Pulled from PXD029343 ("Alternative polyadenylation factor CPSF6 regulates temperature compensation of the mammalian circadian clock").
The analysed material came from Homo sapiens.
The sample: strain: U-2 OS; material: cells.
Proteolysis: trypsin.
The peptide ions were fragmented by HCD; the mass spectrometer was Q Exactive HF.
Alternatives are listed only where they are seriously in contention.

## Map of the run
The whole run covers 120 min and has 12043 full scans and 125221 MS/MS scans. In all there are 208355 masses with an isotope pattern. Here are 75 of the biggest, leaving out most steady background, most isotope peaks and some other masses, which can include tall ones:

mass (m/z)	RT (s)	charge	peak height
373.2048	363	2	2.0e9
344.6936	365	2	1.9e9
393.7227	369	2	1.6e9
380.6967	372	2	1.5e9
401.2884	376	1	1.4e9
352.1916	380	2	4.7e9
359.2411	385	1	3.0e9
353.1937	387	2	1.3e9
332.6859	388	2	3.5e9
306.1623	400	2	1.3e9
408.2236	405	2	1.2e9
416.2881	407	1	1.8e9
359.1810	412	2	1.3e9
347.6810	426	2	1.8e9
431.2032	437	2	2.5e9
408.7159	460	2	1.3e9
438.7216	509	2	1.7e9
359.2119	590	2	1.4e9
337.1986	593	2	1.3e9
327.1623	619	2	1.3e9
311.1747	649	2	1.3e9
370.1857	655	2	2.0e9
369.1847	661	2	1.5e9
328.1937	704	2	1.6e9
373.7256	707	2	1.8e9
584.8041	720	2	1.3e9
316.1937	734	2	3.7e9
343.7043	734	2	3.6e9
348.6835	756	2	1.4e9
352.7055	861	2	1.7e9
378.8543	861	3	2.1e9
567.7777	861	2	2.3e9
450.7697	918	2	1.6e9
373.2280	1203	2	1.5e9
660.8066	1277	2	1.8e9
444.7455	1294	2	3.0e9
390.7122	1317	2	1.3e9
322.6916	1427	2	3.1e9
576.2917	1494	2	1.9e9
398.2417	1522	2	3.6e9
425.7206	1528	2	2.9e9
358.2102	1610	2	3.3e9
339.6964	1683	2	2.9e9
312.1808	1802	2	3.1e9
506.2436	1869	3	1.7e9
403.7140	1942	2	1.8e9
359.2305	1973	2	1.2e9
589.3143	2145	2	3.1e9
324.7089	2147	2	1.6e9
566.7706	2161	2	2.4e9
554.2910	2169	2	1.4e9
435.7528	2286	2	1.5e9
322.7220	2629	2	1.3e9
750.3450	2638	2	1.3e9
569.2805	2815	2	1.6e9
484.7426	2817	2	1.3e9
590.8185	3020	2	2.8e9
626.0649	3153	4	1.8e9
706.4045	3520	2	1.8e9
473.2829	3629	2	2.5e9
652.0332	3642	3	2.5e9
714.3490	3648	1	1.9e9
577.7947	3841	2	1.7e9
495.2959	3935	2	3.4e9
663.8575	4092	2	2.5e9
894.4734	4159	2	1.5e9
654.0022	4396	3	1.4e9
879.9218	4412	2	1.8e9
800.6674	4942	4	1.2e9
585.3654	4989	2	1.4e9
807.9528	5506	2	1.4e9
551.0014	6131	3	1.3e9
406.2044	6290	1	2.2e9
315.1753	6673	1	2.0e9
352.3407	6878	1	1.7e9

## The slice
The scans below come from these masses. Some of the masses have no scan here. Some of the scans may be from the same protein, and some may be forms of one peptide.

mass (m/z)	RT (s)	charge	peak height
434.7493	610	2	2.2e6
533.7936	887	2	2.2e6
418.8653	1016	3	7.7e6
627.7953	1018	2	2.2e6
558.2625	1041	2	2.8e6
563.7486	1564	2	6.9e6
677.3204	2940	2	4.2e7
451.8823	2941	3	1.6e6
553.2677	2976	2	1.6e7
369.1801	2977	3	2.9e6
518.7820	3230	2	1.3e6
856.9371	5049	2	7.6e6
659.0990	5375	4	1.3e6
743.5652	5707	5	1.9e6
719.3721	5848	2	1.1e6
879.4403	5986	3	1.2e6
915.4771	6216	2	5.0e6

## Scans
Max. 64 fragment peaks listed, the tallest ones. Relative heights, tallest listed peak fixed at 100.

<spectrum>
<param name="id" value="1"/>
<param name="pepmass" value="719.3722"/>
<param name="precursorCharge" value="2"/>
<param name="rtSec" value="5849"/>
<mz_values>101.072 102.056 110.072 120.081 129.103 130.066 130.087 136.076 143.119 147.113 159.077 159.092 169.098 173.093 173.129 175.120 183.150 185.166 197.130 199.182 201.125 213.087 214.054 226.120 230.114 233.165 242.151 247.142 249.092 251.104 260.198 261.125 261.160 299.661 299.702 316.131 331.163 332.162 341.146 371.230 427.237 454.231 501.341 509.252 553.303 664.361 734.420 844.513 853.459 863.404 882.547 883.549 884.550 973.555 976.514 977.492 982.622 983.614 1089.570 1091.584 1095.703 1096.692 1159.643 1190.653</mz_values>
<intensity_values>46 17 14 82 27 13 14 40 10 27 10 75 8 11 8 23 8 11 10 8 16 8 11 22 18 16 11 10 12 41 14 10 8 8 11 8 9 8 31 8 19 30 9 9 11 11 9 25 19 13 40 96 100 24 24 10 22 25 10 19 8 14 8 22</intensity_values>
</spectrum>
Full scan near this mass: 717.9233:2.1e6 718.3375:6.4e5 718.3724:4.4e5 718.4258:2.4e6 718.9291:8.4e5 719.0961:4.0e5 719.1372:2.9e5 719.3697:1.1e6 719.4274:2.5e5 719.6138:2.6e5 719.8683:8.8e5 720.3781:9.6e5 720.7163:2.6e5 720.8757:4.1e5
Top hit: DYWETELLQLK, probability 0.99
From: Calcium-binding and coiled-coil domain-containing protein 2 (CALCOCO2, Q13137)
Fragment annotation:
101.07 → imm(Q)
102.06 → imm(E)
129.10 → y1-H2O
130.09 → y1-NH3
136.08 → imm(Y)
147.11 → y1
159.09 → imm(W)
251.10 → a2
260.20 → y2
371.23 → y3-NH3
501.34 → y4
844.51 → y7
973.56 → y8
1159.64 → y9

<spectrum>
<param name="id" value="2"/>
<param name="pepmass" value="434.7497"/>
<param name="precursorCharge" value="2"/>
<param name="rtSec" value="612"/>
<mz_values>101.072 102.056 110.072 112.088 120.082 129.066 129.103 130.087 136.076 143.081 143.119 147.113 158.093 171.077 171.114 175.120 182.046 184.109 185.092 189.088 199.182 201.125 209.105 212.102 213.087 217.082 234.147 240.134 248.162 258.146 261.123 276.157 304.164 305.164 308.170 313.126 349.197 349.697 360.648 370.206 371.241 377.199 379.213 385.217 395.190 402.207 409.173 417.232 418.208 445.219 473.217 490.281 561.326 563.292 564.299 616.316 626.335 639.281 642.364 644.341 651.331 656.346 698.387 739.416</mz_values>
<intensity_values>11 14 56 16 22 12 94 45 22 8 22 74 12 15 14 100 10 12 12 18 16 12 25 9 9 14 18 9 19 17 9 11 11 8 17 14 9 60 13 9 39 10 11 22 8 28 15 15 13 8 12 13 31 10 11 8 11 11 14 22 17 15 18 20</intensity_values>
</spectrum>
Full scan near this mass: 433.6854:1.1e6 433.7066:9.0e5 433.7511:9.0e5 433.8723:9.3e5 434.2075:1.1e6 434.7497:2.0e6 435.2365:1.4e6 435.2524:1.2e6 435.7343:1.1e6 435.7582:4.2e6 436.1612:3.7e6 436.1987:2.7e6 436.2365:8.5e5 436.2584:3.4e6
Top hit: VAHALTEK, probability 0.99
From: T-complex protein 1 subunit gamma (CCT3, P49368)
Fragment annotation:
102.06 → imm(E)
110.07 → imm(H)
129.10 → y1-H2O
130.09 → y1-NH3
143.12 → a2
147.11 → y1
171.11 → b2
258.15 → y2-H2O
276.16 → y2
308.17 → b3
349.70 → y6(2+)
379.21 → b4
385.22 → y7(2+)
561.33 → y5
698.39 → y6

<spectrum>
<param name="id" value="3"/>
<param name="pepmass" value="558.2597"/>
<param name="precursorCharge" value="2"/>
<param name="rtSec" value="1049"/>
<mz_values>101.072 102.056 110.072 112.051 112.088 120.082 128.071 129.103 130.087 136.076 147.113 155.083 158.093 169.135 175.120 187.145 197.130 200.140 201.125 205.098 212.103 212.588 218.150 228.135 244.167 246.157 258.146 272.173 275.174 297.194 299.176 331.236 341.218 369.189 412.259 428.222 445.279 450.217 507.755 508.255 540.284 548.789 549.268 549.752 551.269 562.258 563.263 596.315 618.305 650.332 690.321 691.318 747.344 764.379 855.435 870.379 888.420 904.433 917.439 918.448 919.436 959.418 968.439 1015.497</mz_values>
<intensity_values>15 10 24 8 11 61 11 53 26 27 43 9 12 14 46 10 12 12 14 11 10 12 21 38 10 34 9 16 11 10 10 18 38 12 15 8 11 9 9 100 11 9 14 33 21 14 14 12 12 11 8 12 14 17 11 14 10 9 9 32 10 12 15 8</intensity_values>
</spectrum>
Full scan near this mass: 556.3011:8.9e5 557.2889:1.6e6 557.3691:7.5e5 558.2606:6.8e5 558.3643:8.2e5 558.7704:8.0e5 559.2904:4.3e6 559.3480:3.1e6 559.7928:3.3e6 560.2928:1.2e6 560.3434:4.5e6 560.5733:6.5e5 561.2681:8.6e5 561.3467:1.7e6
Top hit: FGM[Oxidation]NVTSSEK, probability 0.99
From: Phosphatidylinositol-3,5-bisphosphate 3-phosphatase MTMR14 (MTMR14, Q8NCE2)
Fragment annotation:
102.06 → imm(E)
120.08 → imm(F)
129.10 → y1-H2O
130.09 → y1-NH3
147.11 → y1
205.10 → b2
258.15 → y2-H2O
450.22 → y4
549.75 → p-NH3(2+)
551.27 → y5
650.33 → y6
747.34 → y7-NH3
764.38 → y7
968.44 → y9

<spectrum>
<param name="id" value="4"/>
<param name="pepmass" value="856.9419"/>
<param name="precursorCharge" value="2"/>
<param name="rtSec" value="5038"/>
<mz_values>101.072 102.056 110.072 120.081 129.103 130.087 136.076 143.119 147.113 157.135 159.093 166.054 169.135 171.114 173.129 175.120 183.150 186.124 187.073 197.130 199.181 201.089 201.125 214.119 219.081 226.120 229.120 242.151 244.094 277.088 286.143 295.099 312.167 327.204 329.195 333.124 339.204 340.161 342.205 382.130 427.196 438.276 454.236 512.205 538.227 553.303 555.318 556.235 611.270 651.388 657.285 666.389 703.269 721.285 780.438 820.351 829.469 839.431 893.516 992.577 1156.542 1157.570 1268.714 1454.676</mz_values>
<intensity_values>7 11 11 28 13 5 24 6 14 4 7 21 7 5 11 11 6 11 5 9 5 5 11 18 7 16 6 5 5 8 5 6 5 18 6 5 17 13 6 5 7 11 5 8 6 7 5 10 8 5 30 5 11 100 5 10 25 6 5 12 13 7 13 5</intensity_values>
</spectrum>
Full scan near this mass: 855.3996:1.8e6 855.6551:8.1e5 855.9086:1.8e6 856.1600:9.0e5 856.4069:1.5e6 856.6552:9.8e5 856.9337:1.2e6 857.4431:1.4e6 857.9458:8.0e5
Top hit: NVLLDPQLVPGGGASEM[Oxidation], probability 0.90
From: T-complex protein 1 subunit gamma (CCT3, P49368)
Fragment annotation:
101.07 → imm(Q)
102.06 → imm(E)
166.05 → y1
186.12 → a2
214.12 → b2
277.09 → y2-H2O
295.10 → y2
327.20 → b3
339.20 → int(PQL)
340.16 → int(PGGGA)
342.21 → int(LLD)
382.13 → y3
427.20 → int(PGGGAS)
438.28 → int(PQLV)
555.32 → b5
657.29 → y8-CH4SO
703.27 → y8-H2O
721.29 → y8
780.44 → b7
820.35 → y9
893.52 → b8
992.58 → b9

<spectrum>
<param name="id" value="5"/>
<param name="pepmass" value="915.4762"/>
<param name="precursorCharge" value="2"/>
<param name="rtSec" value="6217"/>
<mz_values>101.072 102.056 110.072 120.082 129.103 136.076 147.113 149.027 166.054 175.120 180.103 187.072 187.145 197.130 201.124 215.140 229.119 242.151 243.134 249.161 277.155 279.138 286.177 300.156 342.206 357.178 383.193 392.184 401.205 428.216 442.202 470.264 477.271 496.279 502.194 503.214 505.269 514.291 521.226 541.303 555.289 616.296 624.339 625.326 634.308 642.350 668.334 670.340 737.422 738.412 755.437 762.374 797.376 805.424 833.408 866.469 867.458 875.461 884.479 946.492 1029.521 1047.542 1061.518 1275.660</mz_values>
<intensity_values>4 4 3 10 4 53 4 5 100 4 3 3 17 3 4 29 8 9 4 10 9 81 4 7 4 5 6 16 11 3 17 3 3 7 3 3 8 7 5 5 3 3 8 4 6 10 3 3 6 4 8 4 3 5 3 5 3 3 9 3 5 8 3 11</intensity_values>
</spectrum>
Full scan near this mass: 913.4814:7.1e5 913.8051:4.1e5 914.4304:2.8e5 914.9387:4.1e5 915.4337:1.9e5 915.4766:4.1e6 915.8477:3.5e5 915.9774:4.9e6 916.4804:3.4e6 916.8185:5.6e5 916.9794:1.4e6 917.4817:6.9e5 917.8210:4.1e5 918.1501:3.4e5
Top hit: TLADLQLEYLDLYLM[Oxidation], probability 0.99
From: Aldo-keto reductase family 1 member A1 (AKR1A1, P14550)
Fragment annotation:
101.07 → imm(Q)
102.06 → imm(E)
136.08 → imm(Y)
166.05 → y1
187.07 → int(AD)
187.15 → a2
197.13 → b2-H2O
201.12 → int(DL-CO)
215.14 → b2
229.12 → int(DL)
242.15 → int(LQ)
243.13 → int(LE)
249.16 → int(YL-CO)
277.16 → int(YL)
279.14 → y2
286.18 → b3
300.16 → int(LAD)
342.21 → int(LDL)
357.18 → int(DLQ)
383.19 → b4-H2O
392.18 → int(YLD)
401.21 → b4
428.22 → int(ADLQ)
442.20 → y3
470.26 → int(DLQL)
496.28 → b5-H2O
505.27 → int(YLDL)
514.29 → b5
521.23 → int(EYLD)
555.29 → y4
624.34 → b6-H2O
625.33 → b6-NH3
642.35 → b6
737.42 → b7-H2O
738.41 → b7-NH3
755.44 → b7
866.47 → b8-H2O
867.46 → b8-NH3
884.48 → b8
1029.52 → b9-H2O
1047.54 → b9
1275.66 → b11

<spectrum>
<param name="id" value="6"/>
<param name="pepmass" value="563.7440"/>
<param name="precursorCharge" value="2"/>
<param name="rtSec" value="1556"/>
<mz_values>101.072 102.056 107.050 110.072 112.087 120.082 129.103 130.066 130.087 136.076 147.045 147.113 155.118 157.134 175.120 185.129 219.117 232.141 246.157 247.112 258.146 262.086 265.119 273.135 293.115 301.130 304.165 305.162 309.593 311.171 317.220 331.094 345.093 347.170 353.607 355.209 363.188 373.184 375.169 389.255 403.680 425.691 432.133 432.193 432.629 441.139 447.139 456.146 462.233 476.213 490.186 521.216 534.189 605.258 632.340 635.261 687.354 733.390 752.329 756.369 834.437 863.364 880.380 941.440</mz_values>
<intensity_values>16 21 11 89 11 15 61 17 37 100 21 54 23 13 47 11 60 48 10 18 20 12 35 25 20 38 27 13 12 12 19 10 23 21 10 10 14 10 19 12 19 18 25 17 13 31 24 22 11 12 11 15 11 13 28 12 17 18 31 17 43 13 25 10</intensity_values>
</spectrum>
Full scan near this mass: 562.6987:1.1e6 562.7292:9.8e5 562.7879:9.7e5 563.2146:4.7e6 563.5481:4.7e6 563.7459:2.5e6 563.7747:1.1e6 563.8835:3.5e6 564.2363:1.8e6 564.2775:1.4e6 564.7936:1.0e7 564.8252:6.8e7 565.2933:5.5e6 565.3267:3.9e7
Top hit: M[Oxidation]VQFEEN[Deamidated]GR, probability 0.99
From: T-complex protein 1 subunit gamma (CCT3, P49368)
Fragment annotation:
101.07 → imm(Q)
102.06 → imm(E)
112.09 → imm(R-NH3)
120.08 → imm(F)
175.12 → y1
219.12 → a2
232.14 → y2
247.11 → b2
311.17 → b3-CH4SO
347.17 → y3
375.17 → b3
476.21 → y4
605.26 → y5
752.33 → y6
863.36 → y7-NH3
880.38 → y7

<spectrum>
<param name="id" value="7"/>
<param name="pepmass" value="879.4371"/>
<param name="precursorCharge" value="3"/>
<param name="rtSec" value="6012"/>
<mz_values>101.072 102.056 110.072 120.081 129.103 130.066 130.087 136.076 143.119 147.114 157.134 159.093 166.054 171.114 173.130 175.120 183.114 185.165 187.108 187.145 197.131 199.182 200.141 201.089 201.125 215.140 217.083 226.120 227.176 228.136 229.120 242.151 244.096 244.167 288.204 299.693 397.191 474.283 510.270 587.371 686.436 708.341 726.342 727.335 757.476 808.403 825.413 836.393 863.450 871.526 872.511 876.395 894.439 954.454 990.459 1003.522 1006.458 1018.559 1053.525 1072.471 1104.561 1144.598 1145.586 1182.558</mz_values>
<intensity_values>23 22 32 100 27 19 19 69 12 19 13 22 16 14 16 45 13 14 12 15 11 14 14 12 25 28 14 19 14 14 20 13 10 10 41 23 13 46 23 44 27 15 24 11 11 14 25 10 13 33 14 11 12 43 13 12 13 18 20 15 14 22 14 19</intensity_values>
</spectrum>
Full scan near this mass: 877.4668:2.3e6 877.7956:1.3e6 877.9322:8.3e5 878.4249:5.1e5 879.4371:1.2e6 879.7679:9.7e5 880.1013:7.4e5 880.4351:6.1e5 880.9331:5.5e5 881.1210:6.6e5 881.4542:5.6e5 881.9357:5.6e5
Top hit: STHALSEVEVESDSFM[Oxidation]NAVLWLR, probability 0.99
From: Acylamino-acid-releasing enzyme (APEH, P13798)
Fragment annotation:
102.06 → imm(E)
110.07 → imm(H)
120.08 → imm(F)
143.12 → int(AV-CO)
159.09 → imm(W)
171.11 → int(AV)
173.13 → int(LS-CO)
175.12 → y1
183.11 → int(LS-H2O)
201.13 → int(LS)
217.08 → int(SE)
229.12 → int(EV)
288.20 → y2
474.28 → y3
510.27 → b5
587.37 → y4
686.44 → y5
708.34 → b7-H2O
726.34 → b7
727.34 → b14-H2O(2+)
757.48 → y6
825.41 → b8
871.53 → y7
954.45 → b9
1018.56 → y8
1053.53 → b10
1182.56 → b11

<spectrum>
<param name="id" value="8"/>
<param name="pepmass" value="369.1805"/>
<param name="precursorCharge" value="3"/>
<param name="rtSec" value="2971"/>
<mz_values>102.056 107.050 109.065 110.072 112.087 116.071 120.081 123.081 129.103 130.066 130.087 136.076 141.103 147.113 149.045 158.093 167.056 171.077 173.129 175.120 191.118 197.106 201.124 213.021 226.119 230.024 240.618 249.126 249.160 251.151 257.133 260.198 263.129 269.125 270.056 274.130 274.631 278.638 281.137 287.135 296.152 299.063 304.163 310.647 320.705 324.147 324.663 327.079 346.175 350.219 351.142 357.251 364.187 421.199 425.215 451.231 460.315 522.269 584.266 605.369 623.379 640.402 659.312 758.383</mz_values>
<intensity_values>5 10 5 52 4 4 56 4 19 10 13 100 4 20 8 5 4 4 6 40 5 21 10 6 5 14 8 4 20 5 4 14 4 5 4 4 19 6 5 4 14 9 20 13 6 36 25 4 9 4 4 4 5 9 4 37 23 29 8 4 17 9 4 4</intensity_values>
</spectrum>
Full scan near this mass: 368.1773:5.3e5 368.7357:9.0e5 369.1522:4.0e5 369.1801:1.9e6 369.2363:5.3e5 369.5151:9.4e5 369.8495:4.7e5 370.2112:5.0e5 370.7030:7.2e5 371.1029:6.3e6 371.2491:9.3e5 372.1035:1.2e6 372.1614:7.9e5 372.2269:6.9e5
Top hit: HWPYAFER, probability 0.99
From: Aldo-keto reductase family 1 member A1 (AKR1A1, P14550)
Fragment annotation:
102.06 → imm(E)
110.07 → imm(H)
112.09 → imm(R-NH3)
120.08 → imm(F)
136.08 → imm(Y)
158.09 → y1-NH3
175.12 → y1
226.12 → y3(2+)
287.14 → y2-NH3
296.15 → a2
304.16 → y2
324.15 → b2
421.20 → b3
451.23 → y3
522.27 → y4
584.27 → b4

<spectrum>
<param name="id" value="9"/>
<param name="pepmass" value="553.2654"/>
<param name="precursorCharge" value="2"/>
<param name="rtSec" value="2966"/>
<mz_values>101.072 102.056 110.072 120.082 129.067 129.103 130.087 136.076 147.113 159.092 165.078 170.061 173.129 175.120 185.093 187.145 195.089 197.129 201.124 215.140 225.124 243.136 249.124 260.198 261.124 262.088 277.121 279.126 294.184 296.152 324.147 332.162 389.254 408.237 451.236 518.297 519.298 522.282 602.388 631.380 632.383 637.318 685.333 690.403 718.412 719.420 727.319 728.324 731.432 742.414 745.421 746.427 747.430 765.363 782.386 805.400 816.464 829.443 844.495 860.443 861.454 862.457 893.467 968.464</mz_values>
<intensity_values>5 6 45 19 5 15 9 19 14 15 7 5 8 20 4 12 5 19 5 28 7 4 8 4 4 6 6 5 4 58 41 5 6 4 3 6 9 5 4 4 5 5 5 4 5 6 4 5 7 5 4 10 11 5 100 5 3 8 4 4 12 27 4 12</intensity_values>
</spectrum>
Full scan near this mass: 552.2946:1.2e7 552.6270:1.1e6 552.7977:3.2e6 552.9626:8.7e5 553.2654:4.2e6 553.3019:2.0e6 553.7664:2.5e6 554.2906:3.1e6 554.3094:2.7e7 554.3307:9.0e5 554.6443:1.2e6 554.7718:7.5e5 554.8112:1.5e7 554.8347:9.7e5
The same neutral mass as scan 8, at another charge and at about the same time. Recurring here: that scan's b2, y1 and y3.
Top hit: HWPYAFER, probability 0.98
From: Aldo-keto reductase family 1 member A1 (AKR1A1, P14550)
Fragment annotation:
102.06 → imm(E)
110.07 → imm(H)
120.08 → imm(F)
136.08 → imm(Y)
159.09 → imm(W)
175.12 → y1
249.12 → int(FE-CO)
261.12 → int(PY)
277.12 → int(FE)
296.15 → a2
324.15 → b2
332.16 → int(PYA)
451.24 → y3
685.33 → y5
765.36 → y6-NH3
782.39 → y6
968.46 → y7

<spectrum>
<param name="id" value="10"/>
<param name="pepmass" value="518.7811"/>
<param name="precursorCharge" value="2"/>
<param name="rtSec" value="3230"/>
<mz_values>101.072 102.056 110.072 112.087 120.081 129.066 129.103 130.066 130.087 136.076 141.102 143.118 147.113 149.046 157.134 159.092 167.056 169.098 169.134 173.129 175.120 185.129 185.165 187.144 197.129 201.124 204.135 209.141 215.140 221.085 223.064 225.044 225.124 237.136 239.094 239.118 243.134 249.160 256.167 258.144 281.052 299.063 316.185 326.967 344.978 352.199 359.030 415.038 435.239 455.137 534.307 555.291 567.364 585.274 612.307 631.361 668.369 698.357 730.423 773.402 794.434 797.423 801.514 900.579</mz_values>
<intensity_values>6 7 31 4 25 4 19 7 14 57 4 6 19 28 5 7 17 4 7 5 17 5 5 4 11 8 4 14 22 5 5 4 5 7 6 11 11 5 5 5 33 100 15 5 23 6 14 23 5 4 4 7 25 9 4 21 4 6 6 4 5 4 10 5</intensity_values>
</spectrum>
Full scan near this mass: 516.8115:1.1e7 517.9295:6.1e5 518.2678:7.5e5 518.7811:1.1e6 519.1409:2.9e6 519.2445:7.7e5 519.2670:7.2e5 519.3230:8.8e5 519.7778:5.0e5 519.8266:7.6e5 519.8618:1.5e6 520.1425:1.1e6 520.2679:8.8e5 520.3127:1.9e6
Top hit: ELYPVLM[Oxidation]R, probability 0.99
From: RNA polymerase II-associated protein 1 (RPAP1, Q9BWH6)
Fragment annotation:
102.06 → a1
112.09 → imm(R-NH3)
136.08 → imm(Y)
175.12 → y1
215.14 → a2
225.12 → b2-H2O
243.13 → b2
316.19 → y5(2+)
435.24 → y3
534.31 → y4
567.36 → y5-CH4SO
631.36 → y5
730.42 → y6-CH4SO
794.43 → y6

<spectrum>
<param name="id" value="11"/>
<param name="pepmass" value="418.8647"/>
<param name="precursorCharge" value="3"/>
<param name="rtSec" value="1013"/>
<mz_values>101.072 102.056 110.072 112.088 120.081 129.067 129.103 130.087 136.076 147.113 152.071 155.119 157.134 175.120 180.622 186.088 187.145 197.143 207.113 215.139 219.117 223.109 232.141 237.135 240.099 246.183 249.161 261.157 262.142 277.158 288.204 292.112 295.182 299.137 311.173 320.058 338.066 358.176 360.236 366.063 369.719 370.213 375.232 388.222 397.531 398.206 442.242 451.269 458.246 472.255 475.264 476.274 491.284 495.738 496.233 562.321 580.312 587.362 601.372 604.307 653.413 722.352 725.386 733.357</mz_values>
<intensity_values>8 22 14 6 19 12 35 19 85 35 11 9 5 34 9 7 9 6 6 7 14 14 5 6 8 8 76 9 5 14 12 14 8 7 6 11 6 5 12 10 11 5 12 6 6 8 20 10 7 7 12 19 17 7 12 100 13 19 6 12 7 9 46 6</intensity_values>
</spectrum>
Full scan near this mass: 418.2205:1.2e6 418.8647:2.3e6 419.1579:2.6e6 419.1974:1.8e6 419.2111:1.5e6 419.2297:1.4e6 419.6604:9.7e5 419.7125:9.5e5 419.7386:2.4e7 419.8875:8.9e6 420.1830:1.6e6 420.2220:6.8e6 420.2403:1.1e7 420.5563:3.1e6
Compared with scan 6, the neutral mass is about 128.10 Da heavier. Shifted by that mass: scan 6's y2 to 360.24 (y3 here), y3 to 475.26 (y4 here), y4 to 604.31 (y5 here), y5 to 733.36 (y6 here).
Top hit: M[Oxidation]VQFEEN[Deamidated]GRK, probability 0.99
From: T-complex protein 1 subunit gamma (CCT3, P49368)
Fragment annotation:
101.07 → imm(Q)
102.06 → imm(E)
112.09 → imm(R-NH3)
120.08 → imm(F)
129.10 → y1-H2O
130.09 → y1-NH3
147.11 → y1
180.62 → y3(2+)
219.12 → a2
311.17 → b3-CH4SO
358.18 → y6-H2O(2+)
360.24 → y3
397.53 → p-CH4SO(3+)
475.26 → y4
495.74 → y8-H2O(2+)
496.23 → y8-NH3(2+)
604.31 → y5
733.36 → y6

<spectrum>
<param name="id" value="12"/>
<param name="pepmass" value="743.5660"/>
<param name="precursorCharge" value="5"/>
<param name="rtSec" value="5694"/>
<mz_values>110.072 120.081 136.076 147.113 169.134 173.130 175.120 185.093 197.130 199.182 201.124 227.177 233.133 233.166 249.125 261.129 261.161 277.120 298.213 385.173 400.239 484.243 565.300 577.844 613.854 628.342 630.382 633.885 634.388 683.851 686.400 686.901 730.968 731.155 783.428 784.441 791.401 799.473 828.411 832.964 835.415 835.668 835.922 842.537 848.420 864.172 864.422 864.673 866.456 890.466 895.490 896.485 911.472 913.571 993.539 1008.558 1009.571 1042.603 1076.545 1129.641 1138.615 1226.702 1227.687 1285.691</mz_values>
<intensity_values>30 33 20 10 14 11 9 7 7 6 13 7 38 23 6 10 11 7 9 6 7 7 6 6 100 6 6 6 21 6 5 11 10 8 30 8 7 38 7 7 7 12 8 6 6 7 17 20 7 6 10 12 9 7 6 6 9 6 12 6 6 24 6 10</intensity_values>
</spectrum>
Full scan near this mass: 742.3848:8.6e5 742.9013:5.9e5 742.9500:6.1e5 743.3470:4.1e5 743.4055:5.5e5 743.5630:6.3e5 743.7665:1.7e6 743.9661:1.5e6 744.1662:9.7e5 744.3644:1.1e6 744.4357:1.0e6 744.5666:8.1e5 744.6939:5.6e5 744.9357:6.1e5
Top hit: M[Oxidation]LDSGADYLHLDVM[Oxidation]DGHFVPNITFGHPVVESLR, probability 0.60
From: Ribulose-phosphate 3-epimerase (RPE, Q96AT9) (or a close relative), if the peptide is right
Fragment annotation:
110.07 → imm(H)
120.08 → imm(F)
136.08 → imm(Y)
175.12 → y1
197.13 → b2-CH4SO
233.13 → a2
261.13 → b2
400.24 → y7(2+)
783.43 → y14(2+)
799.47 → y7
832.96 → y15(2+)
911.47 → y24(3+)

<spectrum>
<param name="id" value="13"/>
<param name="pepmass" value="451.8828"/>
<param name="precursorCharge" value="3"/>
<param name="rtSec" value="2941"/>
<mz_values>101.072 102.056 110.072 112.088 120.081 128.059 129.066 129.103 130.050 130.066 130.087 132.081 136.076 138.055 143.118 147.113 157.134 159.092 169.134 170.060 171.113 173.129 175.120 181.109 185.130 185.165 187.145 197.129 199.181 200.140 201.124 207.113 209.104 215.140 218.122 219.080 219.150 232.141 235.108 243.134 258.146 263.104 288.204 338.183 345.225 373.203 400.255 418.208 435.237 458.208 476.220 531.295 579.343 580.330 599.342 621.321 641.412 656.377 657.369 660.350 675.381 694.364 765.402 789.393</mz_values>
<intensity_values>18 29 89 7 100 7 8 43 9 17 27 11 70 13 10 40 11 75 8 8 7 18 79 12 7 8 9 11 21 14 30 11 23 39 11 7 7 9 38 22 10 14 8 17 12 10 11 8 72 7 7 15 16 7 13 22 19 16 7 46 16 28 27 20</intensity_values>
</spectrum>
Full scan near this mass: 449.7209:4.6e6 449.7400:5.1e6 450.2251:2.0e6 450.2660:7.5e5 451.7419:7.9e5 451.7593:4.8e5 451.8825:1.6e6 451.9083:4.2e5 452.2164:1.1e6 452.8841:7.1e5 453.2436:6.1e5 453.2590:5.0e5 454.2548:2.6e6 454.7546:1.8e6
Top hit: AM[Oxidation]TGVEQWPYR, probability 0.99
From: T-complex protein 1 subunit gamma (CCT3, P49368)
Fragment annotation:
101.07 → imm(Q)
102.06 → imm(E)
112.09 → imm(R-NH3)
136.08 → imm(Y)
159.09 → imm(W)
175.12 → y1
218.12 → y3(2+)
219.08 → b2
258.15 → int(TGV)
338.18 → y2
418.21 → y3-NH3
435.24 → y3
458.21 → b5-H2O
476.22 → b5
621.32 → y4

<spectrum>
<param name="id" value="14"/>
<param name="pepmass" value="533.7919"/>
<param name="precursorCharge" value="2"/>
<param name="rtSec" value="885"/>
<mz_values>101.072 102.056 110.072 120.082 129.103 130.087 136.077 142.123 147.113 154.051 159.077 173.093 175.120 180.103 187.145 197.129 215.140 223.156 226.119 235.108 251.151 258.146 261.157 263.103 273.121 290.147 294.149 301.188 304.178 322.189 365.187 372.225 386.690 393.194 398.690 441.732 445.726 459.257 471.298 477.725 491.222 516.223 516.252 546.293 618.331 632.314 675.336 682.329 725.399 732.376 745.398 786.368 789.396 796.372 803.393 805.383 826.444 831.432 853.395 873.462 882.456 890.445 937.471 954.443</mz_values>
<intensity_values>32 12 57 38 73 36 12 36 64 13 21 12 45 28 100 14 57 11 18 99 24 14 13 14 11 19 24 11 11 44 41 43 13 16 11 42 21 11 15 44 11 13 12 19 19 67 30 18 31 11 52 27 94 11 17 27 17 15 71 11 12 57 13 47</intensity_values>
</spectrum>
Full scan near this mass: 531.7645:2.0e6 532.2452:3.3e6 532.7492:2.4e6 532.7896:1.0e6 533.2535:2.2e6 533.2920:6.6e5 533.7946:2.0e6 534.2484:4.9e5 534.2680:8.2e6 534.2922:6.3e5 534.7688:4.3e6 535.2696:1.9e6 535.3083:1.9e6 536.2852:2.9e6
Top hit: no confident match

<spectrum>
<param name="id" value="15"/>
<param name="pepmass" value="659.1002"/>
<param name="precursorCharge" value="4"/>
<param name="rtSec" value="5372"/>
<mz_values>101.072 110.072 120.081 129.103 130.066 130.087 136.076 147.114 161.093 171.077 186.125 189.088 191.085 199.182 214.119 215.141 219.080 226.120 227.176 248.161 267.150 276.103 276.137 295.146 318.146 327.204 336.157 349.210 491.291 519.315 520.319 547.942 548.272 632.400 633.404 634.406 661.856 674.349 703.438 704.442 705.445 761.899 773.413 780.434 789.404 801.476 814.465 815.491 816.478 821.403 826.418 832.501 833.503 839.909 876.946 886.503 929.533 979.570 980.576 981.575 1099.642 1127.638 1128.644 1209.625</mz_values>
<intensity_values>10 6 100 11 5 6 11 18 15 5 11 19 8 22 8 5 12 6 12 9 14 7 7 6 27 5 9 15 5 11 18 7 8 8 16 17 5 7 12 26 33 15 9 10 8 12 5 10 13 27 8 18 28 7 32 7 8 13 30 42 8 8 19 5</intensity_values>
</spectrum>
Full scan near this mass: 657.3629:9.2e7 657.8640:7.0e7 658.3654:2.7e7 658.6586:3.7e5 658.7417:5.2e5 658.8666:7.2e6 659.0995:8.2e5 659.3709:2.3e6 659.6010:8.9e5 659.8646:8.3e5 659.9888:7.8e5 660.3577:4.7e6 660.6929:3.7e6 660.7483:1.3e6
Compared with scan 4, this peptide measures about 920.50 Da heavier. Recurring here: scan 4's b2, b3 and b7.
Top hit: NVLLDPQLVPGGGASEM[Oxidation]AVAHALTEK, probability 0.60
From: T-complex protein 1 subunit gamma (CCT3, P49368), if the peptide is right
Fragment annotation:
101.07 → imm(Q)
110.07 → imm(H)
129.10 → y1-H2O
130.07 → y2-NH3(2+)
130.09 → y1-NH3
147.11 → y1
186.13 → a2
214.12 → b2
327.20 → b3
547.94 → y17(3+)
548.27 → y17(3+) iso1
780.43 → b7
789.40 → y17-CH4SO(2+)
821.40 → y17(2+)
1128.64 → b11-H2O

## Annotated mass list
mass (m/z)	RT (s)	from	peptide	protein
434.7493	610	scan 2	VAHALTEK	CCT3
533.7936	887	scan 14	not assigned	-
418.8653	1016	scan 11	M[Oxidation]VQFEEN[Deamidated]GRK	CCT3
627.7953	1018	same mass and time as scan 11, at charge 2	M[Oxidation]VQFEEN[Deamidated]GRK	CCT3
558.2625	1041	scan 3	FGM[Oxidation]NVTSSEK	MTMR14
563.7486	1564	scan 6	M[Oxidation]VQFEEN[Deamidated]GR	CCT3
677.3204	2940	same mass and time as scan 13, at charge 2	AM[Oxidation]TGVEQWPYR	CCT3
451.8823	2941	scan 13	AM[Oxidation]TGVEQWPYR	CCT3
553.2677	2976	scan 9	HWPYAFER	AKR1A1
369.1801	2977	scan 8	HWPYAFER	AKR1A1
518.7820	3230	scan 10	ELYPVLM[Oxidation]R	RPAP1
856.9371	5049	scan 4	NVLLDPQLVPGGGASEM[Oxidation]	CCT3
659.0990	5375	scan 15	NVLLDPQLVPGGGASEM[Oxidation]AVAHALTEK (uncertain)	CCT3, if the peptide is right
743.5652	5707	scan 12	M[Oxidation]LDSGADYLHLDVM[Oxidation]DGHFVPNITFGHPVVESLR (uncertain)	RPE (or a close relative), if the peptide is right
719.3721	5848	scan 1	DYWETELLQLK	CALCOCO2
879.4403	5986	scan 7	STHALSEVEVESDSFM[Oxidation]NAVLWLR	APEH
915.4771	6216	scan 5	TLADLQLEYLDLYLM[Oxidation]	AKR1A1

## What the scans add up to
- Scans 2, 4, 6, 11 and 13: 5 peptides of T-complex protein 1 subunit gamma (CCT3, P49368). These scans cover residues 182-191, 400-416, 418-425 and 428-438 of its 545 residues. Scan 15 may belong here too.
- Scans 5, 8 and 9: 2 peptides of Aldo-keto reductase family 1 member A1 (AKR1A1, P14550). These scans cover residues 98-120 of its 325 residues.